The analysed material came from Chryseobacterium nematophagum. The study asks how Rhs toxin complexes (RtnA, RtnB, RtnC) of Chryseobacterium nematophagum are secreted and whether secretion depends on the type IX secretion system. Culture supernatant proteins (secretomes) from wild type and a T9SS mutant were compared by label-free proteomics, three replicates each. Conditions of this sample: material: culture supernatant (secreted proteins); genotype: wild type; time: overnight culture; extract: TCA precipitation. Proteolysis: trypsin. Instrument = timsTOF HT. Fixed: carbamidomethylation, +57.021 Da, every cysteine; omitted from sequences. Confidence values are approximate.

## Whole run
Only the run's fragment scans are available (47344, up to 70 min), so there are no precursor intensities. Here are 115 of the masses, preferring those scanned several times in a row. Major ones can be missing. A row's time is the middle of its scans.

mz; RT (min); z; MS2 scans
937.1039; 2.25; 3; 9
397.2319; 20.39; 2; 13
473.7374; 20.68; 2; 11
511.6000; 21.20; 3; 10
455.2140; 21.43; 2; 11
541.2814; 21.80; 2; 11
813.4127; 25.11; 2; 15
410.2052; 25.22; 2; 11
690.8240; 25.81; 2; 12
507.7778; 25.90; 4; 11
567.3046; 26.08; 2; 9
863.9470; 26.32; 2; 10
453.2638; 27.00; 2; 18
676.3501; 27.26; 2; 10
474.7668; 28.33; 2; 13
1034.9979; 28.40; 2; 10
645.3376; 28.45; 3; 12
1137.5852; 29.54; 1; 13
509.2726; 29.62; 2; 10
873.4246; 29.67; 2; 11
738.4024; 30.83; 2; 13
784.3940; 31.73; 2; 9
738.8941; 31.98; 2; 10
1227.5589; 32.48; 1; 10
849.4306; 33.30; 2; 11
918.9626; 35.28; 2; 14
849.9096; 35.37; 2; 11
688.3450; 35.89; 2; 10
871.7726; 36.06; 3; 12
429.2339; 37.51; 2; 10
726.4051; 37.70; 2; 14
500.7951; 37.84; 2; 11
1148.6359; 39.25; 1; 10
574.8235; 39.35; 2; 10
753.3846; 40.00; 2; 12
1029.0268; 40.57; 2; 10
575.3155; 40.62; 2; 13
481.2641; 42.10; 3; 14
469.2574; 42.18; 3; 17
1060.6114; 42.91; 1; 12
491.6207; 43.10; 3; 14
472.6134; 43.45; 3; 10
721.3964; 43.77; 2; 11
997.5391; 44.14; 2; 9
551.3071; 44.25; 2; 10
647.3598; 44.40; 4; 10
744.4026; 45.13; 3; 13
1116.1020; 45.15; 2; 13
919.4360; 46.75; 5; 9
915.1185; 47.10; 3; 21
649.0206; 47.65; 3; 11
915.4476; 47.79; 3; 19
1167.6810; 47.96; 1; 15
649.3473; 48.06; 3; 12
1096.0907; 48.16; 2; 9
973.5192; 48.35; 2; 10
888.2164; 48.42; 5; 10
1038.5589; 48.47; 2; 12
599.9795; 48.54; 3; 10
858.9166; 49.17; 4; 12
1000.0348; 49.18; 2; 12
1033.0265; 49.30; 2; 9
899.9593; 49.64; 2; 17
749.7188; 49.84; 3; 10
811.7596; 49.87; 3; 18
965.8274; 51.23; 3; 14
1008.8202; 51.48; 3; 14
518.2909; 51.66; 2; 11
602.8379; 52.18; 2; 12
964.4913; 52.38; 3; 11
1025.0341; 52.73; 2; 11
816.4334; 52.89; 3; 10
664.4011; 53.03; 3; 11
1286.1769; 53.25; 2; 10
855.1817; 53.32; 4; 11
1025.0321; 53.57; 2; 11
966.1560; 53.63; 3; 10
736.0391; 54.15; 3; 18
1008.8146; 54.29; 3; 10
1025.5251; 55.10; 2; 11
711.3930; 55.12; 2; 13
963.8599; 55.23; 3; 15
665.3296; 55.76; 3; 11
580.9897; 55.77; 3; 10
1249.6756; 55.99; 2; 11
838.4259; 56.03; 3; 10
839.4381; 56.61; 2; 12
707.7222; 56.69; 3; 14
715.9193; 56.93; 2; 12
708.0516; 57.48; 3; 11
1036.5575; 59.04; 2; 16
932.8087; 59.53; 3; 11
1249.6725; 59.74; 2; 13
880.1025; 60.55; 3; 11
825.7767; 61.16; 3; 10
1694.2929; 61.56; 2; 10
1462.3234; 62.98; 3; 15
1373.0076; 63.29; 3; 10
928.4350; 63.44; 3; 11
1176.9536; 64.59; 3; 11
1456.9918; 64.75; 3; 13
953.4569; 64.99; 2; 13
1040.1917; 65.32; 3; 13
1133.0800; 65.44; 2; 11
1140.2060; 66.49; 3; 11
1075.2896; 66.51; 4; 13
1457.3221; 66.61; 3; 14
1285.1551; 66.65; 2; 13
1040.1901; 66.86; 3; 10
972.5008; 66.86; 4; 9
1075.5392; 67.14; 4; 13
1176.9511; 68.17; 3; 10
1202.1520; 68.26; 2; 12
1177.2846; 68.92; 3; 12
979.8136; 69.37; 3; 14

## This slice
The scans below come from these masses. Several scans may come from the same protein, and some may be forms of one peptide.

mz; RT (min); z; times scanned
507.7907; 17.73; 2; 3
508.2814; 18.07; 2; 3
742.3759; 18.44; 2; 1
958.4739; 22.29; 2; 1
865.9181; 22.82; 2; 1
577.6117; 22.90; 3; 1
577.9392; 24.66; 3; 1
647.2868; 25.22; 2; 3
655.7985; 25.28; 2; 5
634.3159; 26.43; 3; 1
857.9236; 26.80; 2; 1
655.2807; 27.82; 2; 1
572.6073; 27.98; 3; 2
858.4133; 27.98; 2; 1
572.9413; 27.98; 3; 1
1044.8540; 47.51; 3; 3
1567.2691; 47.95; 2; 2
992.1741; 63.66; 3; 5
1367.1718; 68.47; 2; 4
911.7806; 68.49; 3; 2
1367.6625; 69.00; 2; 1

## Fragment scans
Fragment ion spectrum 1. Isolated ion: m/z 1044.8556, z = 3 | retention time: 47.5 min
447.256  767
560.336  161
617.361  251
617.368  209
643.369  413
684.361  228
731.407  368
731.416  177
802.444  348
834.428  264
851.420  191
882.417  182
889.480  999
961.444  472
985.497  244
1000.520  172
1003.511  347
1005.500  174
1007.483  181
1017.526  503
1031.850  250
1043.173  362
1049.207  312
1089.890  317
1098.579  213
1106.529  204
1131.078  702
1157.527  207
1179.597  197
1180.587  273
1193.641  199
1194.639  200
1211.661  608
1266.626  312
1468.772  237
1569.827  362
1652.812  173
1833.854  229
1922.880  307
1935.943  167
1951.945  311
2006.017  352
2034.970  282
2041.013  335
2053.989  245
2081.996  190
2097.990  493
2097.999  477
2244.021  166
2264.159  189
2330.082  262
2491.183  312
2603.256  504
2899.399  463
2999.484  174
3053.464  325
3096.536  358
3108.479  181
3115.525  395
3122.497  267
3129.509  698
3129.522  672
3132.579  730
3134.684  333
Proposed sequence: VTSEILNNNLISSTTDYSYQSANGLNVSK
Chance of being right: 99%
Source protein: RHS repeat protein (D1632_15390, A0A3M7L862)
Annotation:
mz,ion
447.26,y4
560.34,y5
617.36,y6
643.37,b6
731.41,y7
802.44,y8
889.48,y9
961.44,y18(2+)
985.50,b9
1000.52,y10-NH3
1017.53,y10
1098.58,b10
1180.59,y11
1193.64,b11-H2O
1194.64,b11-NH3
1211.66,b11
1468.77,b14-H2O
1569.83,b15-H2O
1935.94,b18-NH3
2034.97,y19
2098.00,b19-H2O
2603.26,y24
2899.40,b27

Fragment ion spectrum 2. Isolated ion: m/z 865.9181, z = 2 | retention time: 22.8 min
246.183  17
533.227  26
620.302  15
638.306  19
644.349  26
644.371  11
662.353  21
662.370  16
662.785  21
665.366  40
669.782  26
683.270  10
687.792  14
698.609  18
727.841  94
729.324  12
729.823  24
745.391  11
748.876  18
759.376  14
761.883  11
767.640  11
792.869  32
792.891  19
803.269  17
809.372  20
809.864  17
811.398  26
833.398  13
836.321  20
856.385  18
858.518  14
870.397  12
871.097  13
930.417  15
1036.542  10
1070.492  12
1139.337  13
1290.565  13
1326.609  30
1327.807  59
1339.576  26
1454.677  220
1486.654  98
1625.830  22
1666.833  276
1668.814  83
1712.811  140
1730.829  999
Proposed sequence: LYKQEM[+15.9949]YDHNFVK
Chance of being right: 99%
Source protein: RHS repeat protein (D1632_15390, A0A3M7L862)
Annotation:
mz,ion
246.18,y2
644.35,y5
662.35,b5
669.78,b10(2+)
727.84,y11(2+)
745.39,b6-CH4SO
759.38,y6
792.87,b12(2+)
809.37,b6
1454.68,y11
1730.83,p

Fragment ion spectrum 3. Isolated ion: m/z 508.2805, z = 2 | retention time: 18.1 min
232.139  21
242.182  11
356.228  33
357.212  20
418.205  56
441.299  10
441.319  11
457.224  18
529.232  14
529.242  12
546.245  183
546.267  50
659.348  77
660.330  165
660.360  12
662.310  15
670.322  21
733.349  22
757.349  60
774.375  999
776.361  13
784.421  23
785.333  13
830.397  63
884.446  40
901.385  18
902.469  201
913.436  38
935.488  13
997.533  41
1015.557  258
Proposed sequence: LKN[+0.9840]IQADGR
Chance of being right: 95%
Source protein: RHS repeat protein (D1632_15390, A0A3M7L862)
Annotation:
mz,ion
232.14,y2
357.21,b3
418.21,y4
529.23,y5-NH3
546.27,y5
659.35,y6
757.35,y7-NH3
774.38,y7
784.42,b7
902.47,y8
1015.56,p

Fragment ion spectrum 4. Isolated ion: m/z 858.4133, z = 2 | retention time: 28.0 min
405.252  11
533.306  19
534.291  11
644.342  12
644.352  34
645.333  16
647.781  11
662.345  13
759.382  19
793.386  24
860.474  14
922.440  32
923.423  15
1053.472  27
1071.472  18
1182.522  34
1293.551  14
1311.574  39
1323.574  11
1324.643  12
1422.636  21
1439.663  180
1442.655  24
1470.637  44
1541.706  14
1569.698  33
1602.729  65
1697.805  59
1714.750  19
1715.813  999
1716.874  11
Relative to scan 2, this peptide measures about 15.01 Da lighter. Recurring here: that scan's y5 and y6. Moved by the same mass: that scan's y11 to 1439.66.
Proposed sequence: LYKQ[+0.9840]EMYDHNFVK
Chance of being right: 70%
Not ruled out: LYKQEMYDHN[+0.9840]FVK [25%]
Source protein: RHS repeat protein (D1632_15390, A0A3M7L862)
Annotation for the first candidate:
mz,ion
405.25,b3
534.29,b4
644.35,y5
645.33,b5-H2O
647.78,y10-NH3(2+)
759.38,y6
922.44,y7
1053.47,y8
1182.52,y9
1293.55,y10-H2O
1311.57,y10
1323.57,b10
1422.64,y11-NH3
1439.66,y11
1470.64,b11
1541.71,a12
1569.70,b12
1602.73,y12
1715.81,p

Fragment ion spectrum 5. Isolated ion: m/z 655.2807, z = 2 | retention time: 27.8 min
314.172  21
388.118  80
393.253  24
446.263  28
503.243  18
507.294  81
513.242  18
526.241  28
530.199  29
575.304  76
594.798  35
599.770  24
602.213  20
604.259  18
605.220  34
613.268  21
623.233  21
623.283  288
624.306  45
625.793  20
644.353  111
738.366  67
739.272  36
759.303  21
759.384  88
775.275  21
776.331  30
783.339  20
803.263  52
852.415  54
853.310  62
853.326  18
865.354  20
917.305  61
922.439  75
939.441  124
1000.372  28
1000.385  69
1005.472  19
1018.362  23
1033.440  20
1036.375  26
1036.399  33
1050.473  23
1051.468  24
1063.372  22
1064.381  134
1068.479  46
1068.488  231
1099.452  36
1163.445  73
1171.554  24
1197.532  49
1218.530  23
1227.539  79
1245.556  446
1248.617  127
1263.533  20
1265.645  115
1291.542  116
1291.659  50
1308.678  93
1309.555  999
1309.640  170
Proposed sequence: [-17.0265]-QEM[+15.9949]YDHNFVK
Chance of being right: 99%
Source protein: RHS repeat protein (D1632_15390, A0A3M7L862)
Annotation:
mz,ion
314.17,y5-NH3(2+)
388.12,b3
393.25,y3
507.29,y4
526.24,y8-H2O(2+)
599.77,y9(2+)
602.21,b5-CH4SO
623.28,p-CH4SO(2+)
644.35,y5
739.27,b6-CH4SO
759.38,y6
775.28,a6
803.26,b6
853.31,b7-CH4SO
917.31,b7
922.44,y7
1000.39,b8-CH4SO
1051.47,y8-H2O
1064.38,b8
1099.45,b9-CH4SO
1163.45,b9
1309.56,p

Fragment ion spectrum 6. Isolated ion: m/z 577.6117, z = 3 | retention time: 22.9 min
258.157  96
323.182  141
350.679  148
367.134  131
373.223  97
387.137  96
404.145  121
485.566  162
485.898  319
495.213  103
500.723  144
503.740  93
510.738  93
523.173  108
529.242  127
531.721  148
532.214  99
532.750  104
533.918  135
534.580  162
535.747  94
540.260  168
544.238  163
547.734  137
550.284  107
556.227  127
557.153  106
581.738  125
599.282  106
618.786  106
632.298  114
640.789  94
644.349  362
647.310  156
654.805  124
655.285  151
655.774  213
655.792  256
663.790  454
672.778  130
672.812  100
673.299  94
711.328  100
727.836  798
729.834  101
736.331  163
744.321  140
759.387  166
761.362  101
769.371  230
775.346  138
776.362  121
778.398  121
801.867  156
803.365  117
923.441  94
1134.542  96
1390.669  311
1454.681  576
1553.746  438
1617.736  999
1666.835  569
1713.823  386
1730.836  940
Same neutral mass as scan 2, in a different charge state and at about the same time. Shared peaks include that scan's y5, y6, y11 and y11(2+).
Proposed sequence: LYKQEM[+15.9949]YDHNFVK
Chance of being right: 90%
Source protein: RHS repeat protein (D1632_15390, A0A3M7L862)
Annotation:
mz,ion
258.16,b4-H2O(2+)
367.13,int DHN
544.24,b8(2+)
644.35,y5
655.29,y10-NH3(2+)
663.79,y10(2+)
727.84,y11(2+)
759.39,y6
1390.67,y11-CH4SO
1454.68,y11
1617.74,y12

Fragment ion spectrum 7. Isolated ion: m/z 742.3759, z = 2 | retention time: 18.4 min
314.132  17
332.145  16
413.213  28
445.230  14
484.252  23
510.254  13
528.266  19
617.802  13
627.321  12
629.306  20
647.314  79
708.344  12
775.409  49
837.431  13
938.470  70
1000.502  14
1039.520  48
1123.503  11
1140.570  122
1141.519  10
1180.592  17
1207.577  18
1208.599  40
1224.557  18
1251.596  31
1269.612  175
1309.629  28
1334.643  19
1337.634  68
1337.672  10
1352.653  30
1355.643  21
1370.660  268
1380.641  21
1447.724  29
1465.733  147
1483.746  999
Proposed sequence: ITETTYKYAHEK
Chance of being right: 99%
Source protein: RHS repeat protein (D1632_15390, A0A3M7L862)
Annotation:
mz,ion
314.13,int TET-H2O
332.15,int TET
413.21,y3
445.23,b4
484.25,y4
528.27,b5-H2O
629.31,y5-H2O
647.31,y5
775.41,y6
837.43,b7
938.47,y7
1000.50,b8
1039.52,y8
1140.57,y9
1208.60,b10
1251.60,y10-H2O
1269.61,y10
1337.63,b11
1352.65,y11-H2O
1370.66,y11
1483.75,p

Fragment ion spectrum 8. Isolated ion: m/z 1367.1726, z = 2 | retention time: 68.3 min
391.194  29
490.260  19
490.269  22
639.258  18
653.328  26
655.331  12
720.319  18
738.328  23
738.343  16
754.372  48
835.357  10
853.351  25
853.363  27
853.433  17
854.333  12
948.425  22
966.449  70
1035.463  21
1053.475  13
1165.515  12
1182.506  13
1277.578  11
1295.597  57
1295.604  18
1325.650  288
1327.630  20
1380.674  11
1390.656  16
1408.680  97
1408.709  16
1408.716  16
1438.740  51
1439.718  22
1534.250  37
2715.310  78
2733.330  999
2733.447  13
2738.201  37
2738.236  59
Proposed sequence: SSTTDFVDISEIIPNNFVTYVTDR
Chance of being right: 99%
Source protein: RHS repeat protein (D1632_15390, A0A3M7L862)
Annotation:
mz,ion
391.19,y3
490.26,y4
639.26,b6
653.33,y5
720.32,b7-H2O
738.33,b7
754.37,y6
835.36,b8-H2O
853.36,b8
853.43,y7
948.43,b9-H2O
966.45,b9
1035.46,b10-H2O
1053.48,b10
1182.51,b11
1277.58,b12-H2O
1295.60,b12
1325.65,y11
1390.66,b13-H2O
1408.68,b13
1438.74,y12
2733.33,p

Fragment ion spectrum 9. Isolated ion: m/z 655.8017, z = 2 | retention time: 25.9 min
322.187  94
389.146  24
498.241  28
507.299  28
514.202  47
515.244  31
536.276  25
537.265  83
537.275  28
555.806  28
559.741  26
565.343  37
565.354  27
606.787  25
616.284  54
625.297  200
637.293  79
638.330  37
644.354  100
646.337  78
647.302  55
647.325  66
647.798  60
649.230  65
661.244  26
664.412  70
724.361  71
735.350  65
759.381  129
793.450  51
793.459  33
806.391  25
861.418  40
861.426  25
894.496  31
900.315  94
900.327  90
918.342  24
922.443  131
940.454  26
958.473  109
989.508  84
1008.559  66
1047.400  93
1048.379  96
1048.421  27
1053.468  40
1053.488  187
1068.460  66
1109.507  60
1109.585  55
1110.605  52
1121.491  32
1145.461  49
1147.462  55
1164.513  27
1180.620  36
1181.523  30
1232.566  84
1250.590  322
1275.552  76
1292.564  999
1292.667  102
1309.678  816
Relative to scan 5, the neutral mass is about 1.04 Da heavier. Shared peaks include scan 5's y4, y5, y6 and y7. Shifted by that mass: that scan's b7 to 918.34.
Proposed sequence: QEMYDHNFVK
Chance of being right: 99%
Source protein: RHS repeat protein (D1632_15390, A0A3M7L862)
Annotation:
mz,ion
389.15,b3
507.30,y4
644.35,y5
649.23,b5-H2O
759.38,y6
900.33,b7-H2O
918.34,b7
922.44,y7
1047.40,b8-H2O
1048.38,b8-NH3
1053.49,y8
1147.46,b9-NH3
1164.51,y9-H2O

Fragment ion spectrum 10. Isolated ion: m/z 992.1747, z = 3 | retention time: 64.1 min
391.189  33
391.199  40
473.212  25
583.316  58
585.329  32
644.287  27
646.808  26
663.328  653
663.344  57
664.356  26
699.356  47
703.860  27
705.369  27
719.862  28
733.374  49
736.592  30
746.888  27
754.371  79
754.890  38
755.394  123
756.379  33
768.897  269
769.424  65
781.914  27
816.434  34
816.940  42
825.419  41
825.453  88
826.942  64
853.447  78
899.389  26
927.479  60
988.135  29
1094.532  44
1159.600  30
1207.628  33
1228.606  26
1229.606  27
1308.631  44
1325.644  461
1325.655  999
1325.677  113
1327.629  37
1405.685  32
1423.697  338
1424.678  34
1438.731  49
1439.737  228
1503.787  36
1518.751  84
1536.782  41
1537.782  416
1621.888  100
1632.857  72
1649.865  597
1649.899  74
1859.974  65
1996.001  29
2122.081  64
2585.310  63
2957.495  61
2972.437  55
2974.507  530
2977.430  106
Against scan 8, this peptide measures about 241.17 Da heavier. Shared peaks include scan 8's y3, y6, y7, y11 and y12. Moved by the same mass: scan 8's b8 to 1094.53 (b10 here), b9 to 1207.63 (b11 here), b11 to 1423.70 (b13 here), b12 to 1536.78 (b14 here), b13 to 1649.87 (b15 here).
Proposed sequence: IKSSTTDFVDISEIIPNNFVTYVTDR
Chance of being right: 90%
Source protein: RHS repeat protein (D1632_15390, A0A3M7L862)
Annotation:
mz,ion
391.19,y3
473.21,int PNNF
663.33,y11(2+)
719.86,y12(2+)
733.37,b7
754.37,y6
768.90,b14(2+)
816.43,b15-H2O(2+)
816.94,b15-H2O(2+) 13C
825.42,b15(2+)
853.45,y7
1094.53,b10
1207.63,b11
1228.61,y10
1229.61,y21(2+)
1308.63,y11-NH3
1325.64,y11
1405.69,b13-H2O
1423.70,b13
1438.73,y12
1518.75,b14-H2O
1536.78,b14
1632.86,b15-NH3
1649.87,b15
1996.00,y17
2122.08,b19
2974.51,p

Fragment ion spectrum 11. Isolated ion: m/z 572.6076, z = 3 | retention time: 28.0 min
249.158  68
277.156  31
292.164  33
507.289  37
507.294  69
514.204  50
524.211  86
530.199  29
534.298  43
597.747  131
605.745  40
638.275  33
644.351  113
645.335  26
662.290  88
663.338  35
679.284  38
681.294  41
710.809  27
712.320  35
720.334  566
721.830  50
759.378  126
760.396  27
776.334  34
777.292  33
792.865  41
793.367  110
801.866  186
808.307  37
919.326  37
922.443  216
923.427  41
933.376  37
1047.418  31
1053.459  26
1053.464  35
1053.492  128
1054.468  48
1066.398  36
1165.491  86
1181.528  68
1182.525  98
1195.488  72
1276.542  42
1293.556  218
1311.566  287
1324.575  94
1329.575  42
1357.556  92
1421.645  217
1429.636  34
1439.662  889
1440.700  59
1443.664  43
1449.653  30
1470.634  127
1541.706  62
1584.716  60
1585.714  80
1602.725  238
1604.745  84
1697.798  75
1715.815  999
Compared with scan 6, this peptide measures about 15.01 Da lighter. The peaks in common include scan 6's y5 and y6. Moved by the same mass, divided by the ion's charge: scan 6's y11 to 1439.66, y11(2+) to 720.33, y12 to 1602.73.
Proposed sequence: LYKQ[+0.9840]EMYDHNFVK
Chance of being right: 99%
Source protein: RHS repeat protein (D1632_15390, A0A3M7L862)
Annotation:
mz,ion
249.16,a2
277.16,b2
292.16,int YK
507.29,y4
514.20,int DHNF
530.20,int YDHN
534.30,b4
644.35,y5
662.29,b10(2+)
663.34,b5
720.33,y11(2+)
759.38,y6
792.87,y12-H2O(2+)
801.87,y12(2+)
922.44,y7
1053.49,y8
1165.49,y9-NH3
1182.53,y9
1293.56,y10-H2O
1311.57,y10
1421.65,y11-H2O
1439.66,y11
1470.63,b11
1584.72,y12-H2O
1585.71,y12-H2O 13C
1602.73,y12
1715.82,p

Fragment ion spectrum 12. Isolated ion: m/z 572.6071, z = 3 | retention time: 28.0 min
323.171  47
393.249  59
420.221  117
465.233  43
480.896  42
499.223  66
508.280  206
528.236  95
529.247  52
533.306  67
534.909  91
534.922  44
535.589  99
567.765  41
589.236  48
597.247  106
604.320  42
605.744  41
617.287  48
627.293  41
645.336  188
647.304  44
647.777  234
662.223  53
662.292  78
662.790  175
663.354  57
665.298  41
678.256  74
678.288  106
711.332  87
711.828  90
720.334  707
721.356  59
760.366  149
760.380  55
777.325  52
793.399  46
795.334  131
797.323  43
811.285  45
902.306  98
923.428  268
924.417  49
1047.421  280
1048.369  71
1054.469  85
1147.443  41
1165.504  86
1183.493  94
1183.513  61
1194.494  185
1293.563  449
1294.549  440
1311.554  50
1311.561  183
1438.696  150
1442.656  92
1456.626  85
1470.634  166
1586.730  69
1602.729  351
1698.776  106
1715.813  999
Same precursor as scan 11 and at about the same time. A modification may sit on another residue here, which would move the fragments between the two sites. Recurring here: scan 11's b10(2+), b11, y10, y11(2+) and y12.
Proposed sequence: LYKQEMYDHN[+0.9840]FVK
Chance of being right: 99%
Source protein: RHS repeat protein (D1632_15390, A0A3M7L862)
Annotation:
mz,ion
323.17,y5(2+)
393.25,y3
508.28,y4
533.31,b4
645.34,y5
647.78,y10-NH3(2+)
662.29,b10(2+)
711.33,y11-H2O(2+)
711.83,y11-NH3(2+)
720.33,y11(2+)
760.37,y6
793.40,b6
923.43,y7
1054.47,y8
1165.50,y9-H2O
1183.51,y9
1293.56,y10-H2O
1294.55,y10-NH3
1311.56,y10
1470.63,b11
1602.73,y12
1715.81,p

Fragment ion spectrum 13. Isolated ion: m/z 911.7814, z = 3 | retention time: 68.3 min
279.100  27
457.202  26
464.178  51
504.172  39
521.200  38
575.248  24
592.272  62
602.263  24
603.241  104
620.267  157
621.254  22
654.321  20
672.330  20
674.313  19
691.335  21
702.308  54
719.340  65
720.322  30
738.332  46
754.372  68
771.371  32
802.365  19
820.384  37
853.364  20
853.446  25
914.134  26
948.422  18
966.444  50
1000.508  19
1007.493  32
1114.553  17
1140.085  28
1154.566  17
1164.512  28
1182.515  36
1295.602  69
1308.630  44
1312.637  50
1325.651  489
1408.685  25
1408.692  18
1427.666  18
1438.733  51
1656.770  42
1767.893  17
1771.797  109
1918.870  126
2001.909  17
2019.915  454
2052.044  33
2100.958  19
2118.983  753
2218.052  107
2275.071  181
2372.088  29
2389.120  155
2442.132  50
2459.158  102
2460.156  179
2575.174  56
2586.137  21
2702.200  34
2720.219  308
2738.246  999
The same neutral mass as scan 8, at another charge and at about the same time. Shared peaks include that scan's b9, b11, b12, b13, y6, y7, y11 and y12.
Proposed sequence: SSTTDFVDISEIIPNNFVTYVTDR
Chance of being right: 90%
Source protein: RHS repeat protein (D1632_15390, A0A3M7L862)
Annotation:
mz,ion
621.25,b6-H2O
654.32,y11-H2O(2+)
720.32,b7-H2O
738.33,b7
754.37,y6
853.36,b8
853.45,y7
948.42,b9-H2O
966.44,b9
1000.51,y8
1114.55,y9
1164.51,b11-H2O
1182.52,b11
1295.60,b12
1308.63,y11-NH3
1325.65,y11
1408.69,b13
1438.73,y12
1767.89,y15

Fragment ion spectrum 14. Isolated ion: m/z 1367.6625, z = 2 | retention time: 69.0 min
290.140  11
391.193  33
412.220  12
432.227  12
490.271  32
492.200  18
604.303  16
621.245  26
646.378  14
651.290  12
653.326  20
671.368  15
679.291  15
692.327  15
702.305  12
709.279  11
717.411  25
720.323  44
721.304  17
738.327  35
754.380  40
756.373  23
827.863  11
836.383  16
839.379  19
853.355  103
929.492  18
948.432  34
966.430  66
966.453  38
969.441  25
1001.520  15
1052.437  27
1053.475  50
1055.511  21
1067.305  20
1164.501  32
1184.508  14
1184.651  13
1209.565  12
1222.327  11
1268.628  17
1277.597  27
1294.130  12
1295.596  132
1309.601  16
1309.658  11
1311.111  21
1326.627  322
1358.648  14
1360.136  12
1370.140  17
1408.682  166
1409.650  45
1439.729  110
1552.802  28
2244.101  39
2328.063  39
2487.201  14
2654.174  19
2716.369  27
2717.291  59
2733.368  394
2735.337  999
Against scan 8, this peptide measures about 0.98 Da heavier. The peaks in common include that scan's b9, b10, b12, b13, y3, y4, y5 and y6. Shifted by that mass: scan 8's y11 to 1326.63, y12 to 1439.73.
Proposed sequence: SSTTDFVDISEIIPNN[+0.9840]FVTYVTDR
Chance of being right: 55%
Not ruled out: SSTTDFVDISEIIPN[+0.9840]NFVTYVTDR [35%]
Source protein: RHS repeat protein (D1632_15390, A0A3M7L862)
Annotation for the first candidate:
mz,ion
391.19,y3
490.27,y4
492.20,b5
621.25,b6-H2O
653.33,y5
720.32,b7-H2O
738.33,b7
754.38,y6
853.36,b8
948.43,b9-H2O
966.45,b9
1053.48,b10
1164.50,b11-H2O
1277.60,b12-H2O
1295.60,b12
1309.60,y11-NH3
1326.63,y11
1358.65,p-H2O(2+)
1408.68,b13
1439.73,y12
1552.80,y13

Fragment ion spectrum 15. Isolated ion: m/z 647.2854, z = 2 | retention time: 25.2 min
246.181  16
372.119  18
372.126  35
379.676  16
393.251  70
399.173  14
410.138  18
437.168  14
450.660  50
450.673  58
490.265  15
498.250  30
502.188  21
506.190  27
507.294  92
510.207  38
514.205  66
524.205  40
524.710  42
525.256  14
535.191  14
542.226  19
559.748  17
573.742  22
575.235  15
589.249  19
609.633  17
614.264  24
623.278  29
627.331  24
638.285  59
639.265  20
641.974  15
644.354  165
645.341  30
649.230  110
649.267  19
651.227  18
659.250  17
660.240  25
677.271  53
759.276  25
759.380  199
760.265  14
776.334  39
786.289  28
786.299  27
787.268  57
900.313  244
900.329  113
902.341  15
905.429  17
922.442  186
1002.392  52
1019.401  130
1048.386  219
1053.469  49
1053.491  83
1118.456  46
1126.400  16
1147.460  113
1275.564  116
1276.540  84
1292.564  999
Relative to scan 5, the neutral mass is about 15.99 Da lighter. Shared peaks include scan 5's y3, y4, y5, y6 and y7. Shifted by that mass: scan 5's b3 to 372.12, b6 to 787.27, b8 to 1048.39, b9 to 1147.46.
Proposed sequence: [-17.0265]-QEMYDHNFVK
Chance of being right: 99%
Source protein: RHS repeat protein (D1632_15390, A0A3M7L862)
Annotation:
mz,ion
246.18,y2
372.12,b3
393.25,y3
410.14,int MYD
490.27,y4-NH3
498.25,int HNFV
507.29,y4
514.21,int DHNF
535.19,b4
627.33,y5-NH3
638.29,p-H2O(2+)
644.35,y5
759.28,a6
759.38,y6
787.27,b6
905.43,y7-NH3
922.44,y7
1048.39,b8
1053.49,y8
1147.46,b9

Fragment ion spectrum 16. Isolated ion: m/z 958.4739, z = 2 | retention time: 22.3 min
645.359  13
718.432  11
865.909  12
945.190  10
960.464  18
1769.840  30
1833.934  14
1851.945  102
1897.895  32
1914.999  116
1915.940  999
Proposed sequence: GKLYKQEM[+15.9949]YDHNFVK
Chance of being right: 60%
Source protein: RHS repeat protein (D1632_15390, A0A3M7L862), if the peptide is right
Annotation:
mz,ion
718.43,b6
865.91,y13(2+)
1769.84,b14
1915.94,p

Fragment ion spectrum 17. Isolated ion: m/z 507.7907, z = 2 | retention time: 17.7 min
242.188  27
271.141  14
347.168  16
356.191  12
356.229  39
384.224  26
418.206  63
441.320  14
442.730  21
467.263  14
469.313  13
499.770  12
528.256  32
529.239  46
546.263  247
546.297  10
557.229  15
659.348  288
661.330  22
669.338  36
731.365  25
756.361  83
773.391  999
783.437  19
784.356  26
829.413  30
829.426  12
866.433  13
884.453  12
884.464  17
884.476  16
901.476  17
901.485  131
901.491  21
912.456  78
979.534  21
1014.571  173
Relative to scan 3, this peptide measures about 0.98 Da lighter. Shared peaks include that scan's y4, y5 and y6. Moved by the same mass: that scan's b3 to 356.23, b7 to 783.44, y7 to 773.39, y8 to 901.49.
Proposed sequence: LKNIQADGR
Chance of being right: 99%
Source protein: RHS repeat protein (D1632_15390, A0A3M7L862)
Annotation:
mz,ion
242.19,b2
347.17,y3
356.19,int NIQ
356.23,b3
418.21,y4
441.32,a4
442.73,y8-NH3(2+)
469.31,b4
528.26,y5-H2O
529.24,y5-NH3
546.26,y5
659.35,y6
756.36,y7-NH3
773.39,y7
783.44,b7
884.45,y8-NH3
901.49,y8
1014.57,p

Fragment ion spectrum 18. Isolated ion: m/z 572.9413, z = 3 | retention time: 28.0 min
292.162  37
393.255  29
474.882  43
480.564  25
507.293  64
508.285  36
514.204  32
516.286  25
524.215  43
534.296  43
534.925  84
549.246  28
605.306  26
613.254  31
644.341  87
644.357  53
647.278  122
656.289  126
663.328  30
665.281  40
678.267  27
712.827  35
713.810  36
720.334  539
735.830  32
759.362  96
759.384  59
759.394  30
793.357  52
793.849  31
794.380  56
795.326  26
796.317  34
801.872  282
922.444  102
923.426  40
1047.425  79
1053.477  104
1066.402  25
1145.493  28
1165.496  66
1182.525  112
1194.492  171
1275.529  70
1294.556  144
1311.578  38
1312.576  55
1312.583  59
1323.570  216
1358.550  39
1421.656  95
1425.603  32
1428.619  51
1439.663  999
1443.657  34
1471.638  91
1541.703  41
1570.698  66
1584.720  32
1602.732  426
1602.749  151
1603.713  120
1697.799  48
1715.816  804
Proposed sequence: LYKQ[+0.9840]EMYDHNFVK with an M+1 precursor
Chance of being right: 75%
Source protein: RHS repeat protein (D1632_15390, A0A3M7L862), if the peptide is right
Annotation:
mz,ion
393.26,y3
480.56,y11(3+)
507.29,y4
514.20,int DHNF
516.29,b4-H2O
534.30,b4
644.36,y5
647.28,y10-H2O(2+)
656.29,y10(2+)
663.33,b5
720.33,y11(2+)
735.83,b11(2+)
759.38,y6
793.36,y12-NH3(2+)
794.38,b6
801.87,y12(2+)
922.44,y7
1053.48,y8
1165.50,y9-NH3
1182.53,y9
1294.56,y10-NH3
1311.58,y10
1312.58,y10 13C
1312.58,y10 13C
1323.57,b10
1421.66,y11-H2O
1439.66,y11
1584.72,y12-H2O
1602.73,y12
1715.82,p

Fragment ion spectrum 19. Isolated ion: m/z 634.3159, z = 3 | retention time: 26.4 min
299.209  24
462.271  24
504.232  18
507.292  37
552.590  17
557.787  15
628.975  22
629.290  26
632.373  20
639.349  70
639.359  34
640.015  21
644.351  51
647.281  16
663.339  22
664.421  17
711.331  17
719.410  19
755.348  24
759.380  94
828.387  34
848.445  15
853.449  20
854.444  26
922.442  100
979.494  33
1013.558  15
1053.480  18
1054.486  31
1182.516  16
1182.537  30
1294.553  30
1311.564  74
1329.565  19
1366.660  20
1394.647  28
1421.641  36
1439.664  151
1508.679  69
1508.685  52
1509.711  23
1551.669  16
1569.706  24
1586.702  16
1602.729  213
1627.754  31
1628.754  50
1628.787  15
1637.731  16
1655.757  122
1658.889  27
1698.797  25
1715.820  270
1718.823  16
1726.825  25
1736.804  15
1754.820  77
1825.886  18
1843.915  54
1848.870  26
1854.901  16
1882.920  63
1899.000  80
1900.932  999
Compared with scan 11, this peptide measures about 185.12 Da heavier. Recurring here: scan 11's y5, y6, y7, y8, y9, y10, y11 and y12. Moved by the same mass: that scan's b2 to 462.27 (b4 here), b4 to 719.41 (b6 here), b5 to 848.45 (b7 here), b11 to 1655.76 (b13 here).
Proposed sequence: GKLYKQ[+0.9840]EMYDHNFVK
Chance of being right: 99%
Source protein: RHS repeat protein (D1632_15390, A0A3M7L862)
Annotation:
mz,ion
299.21,b3
462.27,b4
507.29,y4
629.29,b10(2+)
644.35,y5
647.28,y10-H2O(2+)
711.33,y11-H2O(2+)
719.41,b6
759.38,y6
828.39,b13(2+)
848.45,b7
922.44,y7
979.49,b8
1053.48,y8
1182.52,y9
1294.55,y10-NH3
1311.56,y10
1394.65,b11
1421.64,y11-H2O
1439.66,y11
1508.69,b12
1602.73,y12
1627.75,a13
1628.75,a13 13C
1637.73,b13-H2O
1655.76,b13
1698.80,y13-NH3
1715.82,y13
1726.83,a14
1736.80,b14-H2O
1754.82,b14
1825.89,y14-H2O
1843.92,y14
1900.93,p

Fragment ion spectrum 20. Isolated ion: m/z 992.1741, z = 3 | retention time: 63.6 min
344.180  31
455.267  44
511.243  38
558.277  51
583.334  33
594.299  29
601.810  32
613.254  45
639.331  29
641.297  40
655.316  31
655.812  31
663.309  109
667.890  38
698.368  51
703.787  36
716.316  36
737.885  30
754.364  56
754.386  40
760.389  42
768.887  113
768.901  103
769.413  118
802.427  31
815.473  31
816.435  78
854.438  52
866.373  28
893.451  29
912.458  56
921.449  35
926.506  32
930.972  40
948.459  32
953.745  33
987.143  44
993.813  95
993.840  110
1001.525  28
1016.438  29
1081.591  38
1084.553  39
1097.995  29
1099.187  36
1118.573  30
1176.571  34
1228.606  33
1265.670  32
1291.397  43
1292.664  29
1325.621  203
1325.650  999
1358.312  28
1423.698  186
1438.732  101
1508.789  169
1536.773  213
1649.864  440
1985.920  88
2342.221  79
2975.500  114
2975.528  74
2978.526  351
Same precursor as scan 10 and at about the same time. The peaks in common include that scan's b13, b14, b14(2+), b15, y6, y10, y11 and y12.
Proposed sequence: IKSSTTDFVDISEIIPNNFVTYVTDR
Chance of being right: 90%
Source protein: RHS repeat protein (D1632_15390, A0A3M7L862)
Annotation:
mz,ion
754.36,y6
760.39,b14-NH3(2+)
768.89,b14(2+)
816.44,b15-H2O(2+)
930.97,b17(2+)
1228.61,y10
1292.66,b23(2+)
1325.65,y11
1423.70,b13
1438.73,y12
1508.79,a14
1536.77,b14
1649.86,b15

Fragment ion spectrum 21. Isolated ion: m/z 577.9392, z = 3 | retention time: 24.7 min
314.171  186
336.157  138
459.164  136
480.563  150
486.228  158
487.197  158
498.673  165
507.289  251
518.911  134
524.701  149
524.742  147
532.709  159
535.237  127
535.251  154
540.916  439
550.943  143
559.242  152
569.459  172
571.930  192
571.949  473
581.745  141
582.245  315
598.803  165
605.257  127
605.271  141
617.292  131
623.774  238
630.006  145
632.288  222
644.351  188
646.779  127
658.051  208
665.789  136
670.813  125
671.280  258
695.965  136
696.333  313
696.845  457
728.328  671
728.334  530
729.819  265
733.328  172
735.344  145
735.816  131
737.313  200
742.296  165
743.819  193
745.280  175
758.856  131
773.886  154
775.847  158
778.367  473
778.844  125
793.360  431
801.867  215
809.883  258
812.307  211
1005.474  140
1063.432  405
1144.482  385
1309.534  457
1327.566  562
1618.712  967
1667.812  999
Against scan 2, this peptide measures about 0.97 Da heavier. The peaks in common include that scan's y5. Moved by the same mass, divided by the ion's charge: scan 2's b12(2+) to 793.36, y11(2+) to 728.33.
Proposed sequence: LYKQ[+0.9840]EM[+15.9949]YDHNFVK
Chance of being right: 95%
Source protein: RHS repeat protein (D1632_15390, A0A3M7L862)
Annotation:
mz,ion
314.17,y5-NH3(2+)
507.29,y4
535.24,y8(2+)
571.93,p-H2O(3+)
644.35,y5
696.33,y11-CH4SO(2+)
728.33,y11(2+)
743.82,b11(2+)
793.36,b12(2+)
1005.47,y8-CH4SO
1309.53,y10-H2O
1327.57,y10
1618.71,y12

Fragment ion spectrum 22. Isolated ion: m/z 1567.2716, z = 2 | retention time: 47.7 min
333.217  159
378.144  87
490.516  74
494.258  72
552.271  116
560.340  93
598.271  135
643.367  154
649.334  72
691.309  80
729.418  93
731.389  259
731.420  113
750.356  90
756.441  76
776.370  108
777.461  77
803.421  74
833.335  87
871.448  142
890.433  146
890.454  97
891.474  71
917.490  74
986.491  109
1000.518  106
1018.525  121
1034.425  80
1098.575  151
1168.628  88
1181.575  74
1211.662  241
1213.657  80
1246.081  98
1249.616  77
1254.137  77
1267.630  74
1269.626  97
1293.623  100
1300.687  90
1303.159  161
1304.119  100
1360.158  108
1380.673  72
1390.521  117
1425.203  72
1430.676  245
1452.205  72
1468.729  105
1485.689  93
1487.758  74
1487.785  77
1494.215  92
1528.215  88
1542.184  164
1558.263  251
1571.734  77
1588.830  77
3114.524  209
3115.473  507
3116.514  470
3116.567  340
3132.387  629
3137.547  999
Relative to scan 1, this peptide measures about 0.98 Da heavier. The peaks in common include that scan's b6, b10, b11 and y5. Moved by the same mass: that scan's y8 to 803.42, y9 to 890.45, y10 to 1018.53, y11 to 1181.58.
Proposed sequence: VTSEILNNNLISSTTDYSYQSAN[+0.9840]GLNVSK
Chance of being right: 80%
Source protein: RHS repeat protein (D1632_15390, A0A3M7L862), if the peptide is right
Annotation:
mz,ion
333.22,y3
560.34,y5
643.37,b6
803.42,y8
871.45,b8
890.45,y9
1000.52,y10-H2O
1018.53,y10
1098.58,b10
1181.58,y11
1211.66,b11
1246.08,y23(2+)
1293.62,y24-H2O(2+)
1558.26,p-H2O(2+)

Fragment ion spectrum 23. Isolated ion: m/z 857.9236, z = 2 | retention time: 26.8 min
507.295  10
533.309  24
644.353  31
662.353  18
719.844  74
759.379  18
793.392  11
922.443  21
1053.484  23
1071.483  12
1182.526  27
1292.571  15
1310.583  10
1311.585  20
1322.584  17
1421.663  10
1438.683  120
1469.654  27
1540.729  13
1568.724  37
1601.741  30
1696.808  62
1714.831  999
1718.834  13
Against scan 12, the neutral mass is about 0.97 Da lighter. The peaks in common include that scan's b4 and b6. Moved by the same mass: that scan's b11 to 1469.65, y7 to 922.44, y8 to 1053.48, y9 to 1182.53, y10 to 1310.58.
Proposed sequence: LYKQEMYDHNFVK
Chance of being right: 99%
Source protein: RHS repeat protein (D1632_15390, A0A3M7L862)
Annotation:
mz,ion
507.30,y4
533.31,b4
644.35,y5
662.35,b5
719.84,y11(2+)
759.38,y6
793.39,b6
922.44,y7
1053.48,y8
1071.48,b8
1182.53,y9
1292.57,y10-H2O
1310.58,y10
1322.58,b10
1421.66,y11-NH3
1438.68,y11
1469.65,b11
1540.73,a12
1568.72,b12
1601.74,y12
1714.83,p

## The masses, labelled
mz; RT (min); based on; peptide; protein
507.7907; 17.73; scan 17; LKNIQADGR; RHS repeat protein (A0A3M7L862)
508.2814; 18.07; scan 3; LKN[+0.9840]IQADGR; RHS repeat protein (A0A3M7L862)
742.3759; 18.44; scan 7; ITETTYKYAHEK; RHS repeat protein (A0A3M7L862)
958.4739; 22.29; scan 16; GKLYKQEM[+15.9949]YDHNFVK (uncertain); RHS repeat protein (A0A3M7L862), if the peptide is right
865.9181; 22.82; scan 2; LYKQEM[+15.9949]YDHNFVK; RHS repeat protein (A0A3M7L862)
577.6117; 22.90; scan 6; LYKQEM[+15.9949]YDHNFVK; RHS repeat protein (A0A3M7L862)
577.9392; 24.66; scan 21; LYKQ[+0.9840]EM[+15.9949]YDHNFVK; RHS repeat protein (A0A3M7L862)
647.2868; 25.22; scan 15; [-17.0265]-QEMYDHNFVK; RHS repeat protein (A0A3M7L862)
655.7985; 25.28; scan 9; QEMYDHNFVK; RHS repeat protein (A0A3M7L862)
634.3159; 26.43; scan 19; GKLYKQ[+0.9840]EMYDHNFVK; RHS repeat protein (A0A3M7L862)
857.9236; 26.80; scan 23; LYKQEMYDHNFVK; RHS repeat protein (A0A3M7L862)
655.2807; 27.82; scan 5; [-17.0265]-QEM[+15.9949]YDHNFVK; RHS repeat protein (A0A3M7L862)
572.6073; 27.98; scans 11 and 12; LYKQEMYDHN[+0.9840]FVK; RHS repeat protein (A0A3M7L862)
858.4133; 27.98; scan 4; LYKQ[+0.9840]EMYDHNFVK (site uncertain); RHS repeat protein (A0A3M7L862)
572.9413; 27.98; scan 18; LYKQ[+0.9840]EMYDHNFVK with an M+1 precursor (uncertain); RHS repeat protein (A0A3M7L862), if the peptide is right
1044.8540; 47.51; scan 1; VTSEILNNNLISSTTDYSYQSANGLNVSK; RHS repeat protein (A0A3M7L862)
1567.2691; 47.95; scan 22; VTSEILNNNLISSTTDYSYQSAN[+0.9840]GLNVSK (uncertain); RHS repeat protein (A0A3M7L862), if the peptide is right
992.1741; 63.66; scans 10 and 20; IKSSTTDFVDISEIIPNNFVTYVTDR; RHS repeat protein (A0A3M7L862)
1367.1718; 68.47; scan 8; SSTTDFVDISEIIPNNFVTYVTDR; RHS repeat protein (A0A3M7L862)
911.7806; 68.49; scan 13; SSTTDFVDISEIIPNNFVTYVTDR; RHS repeat protein (A0A3M7L862)
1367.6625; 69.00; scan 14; SSTTDFVDISEIIPNN[+0.9840]FVTYVTDR (site uncertain); RHS repeat protein (A0A3M7L862)

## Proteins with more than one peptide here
- Scans 1, 2, 3, 4, 5, 6, 7, 8, 9, 10, 11, 12, 13, 14, 15, 17, 19, 20, 21 and 23: 8 peptides of RHS repeat protein (D1632_15390, A0A3M7L862). These scans cover residues 703-743 and 763-812 of its 1014 residues. Scans 16, 18 and 22 may belong here too.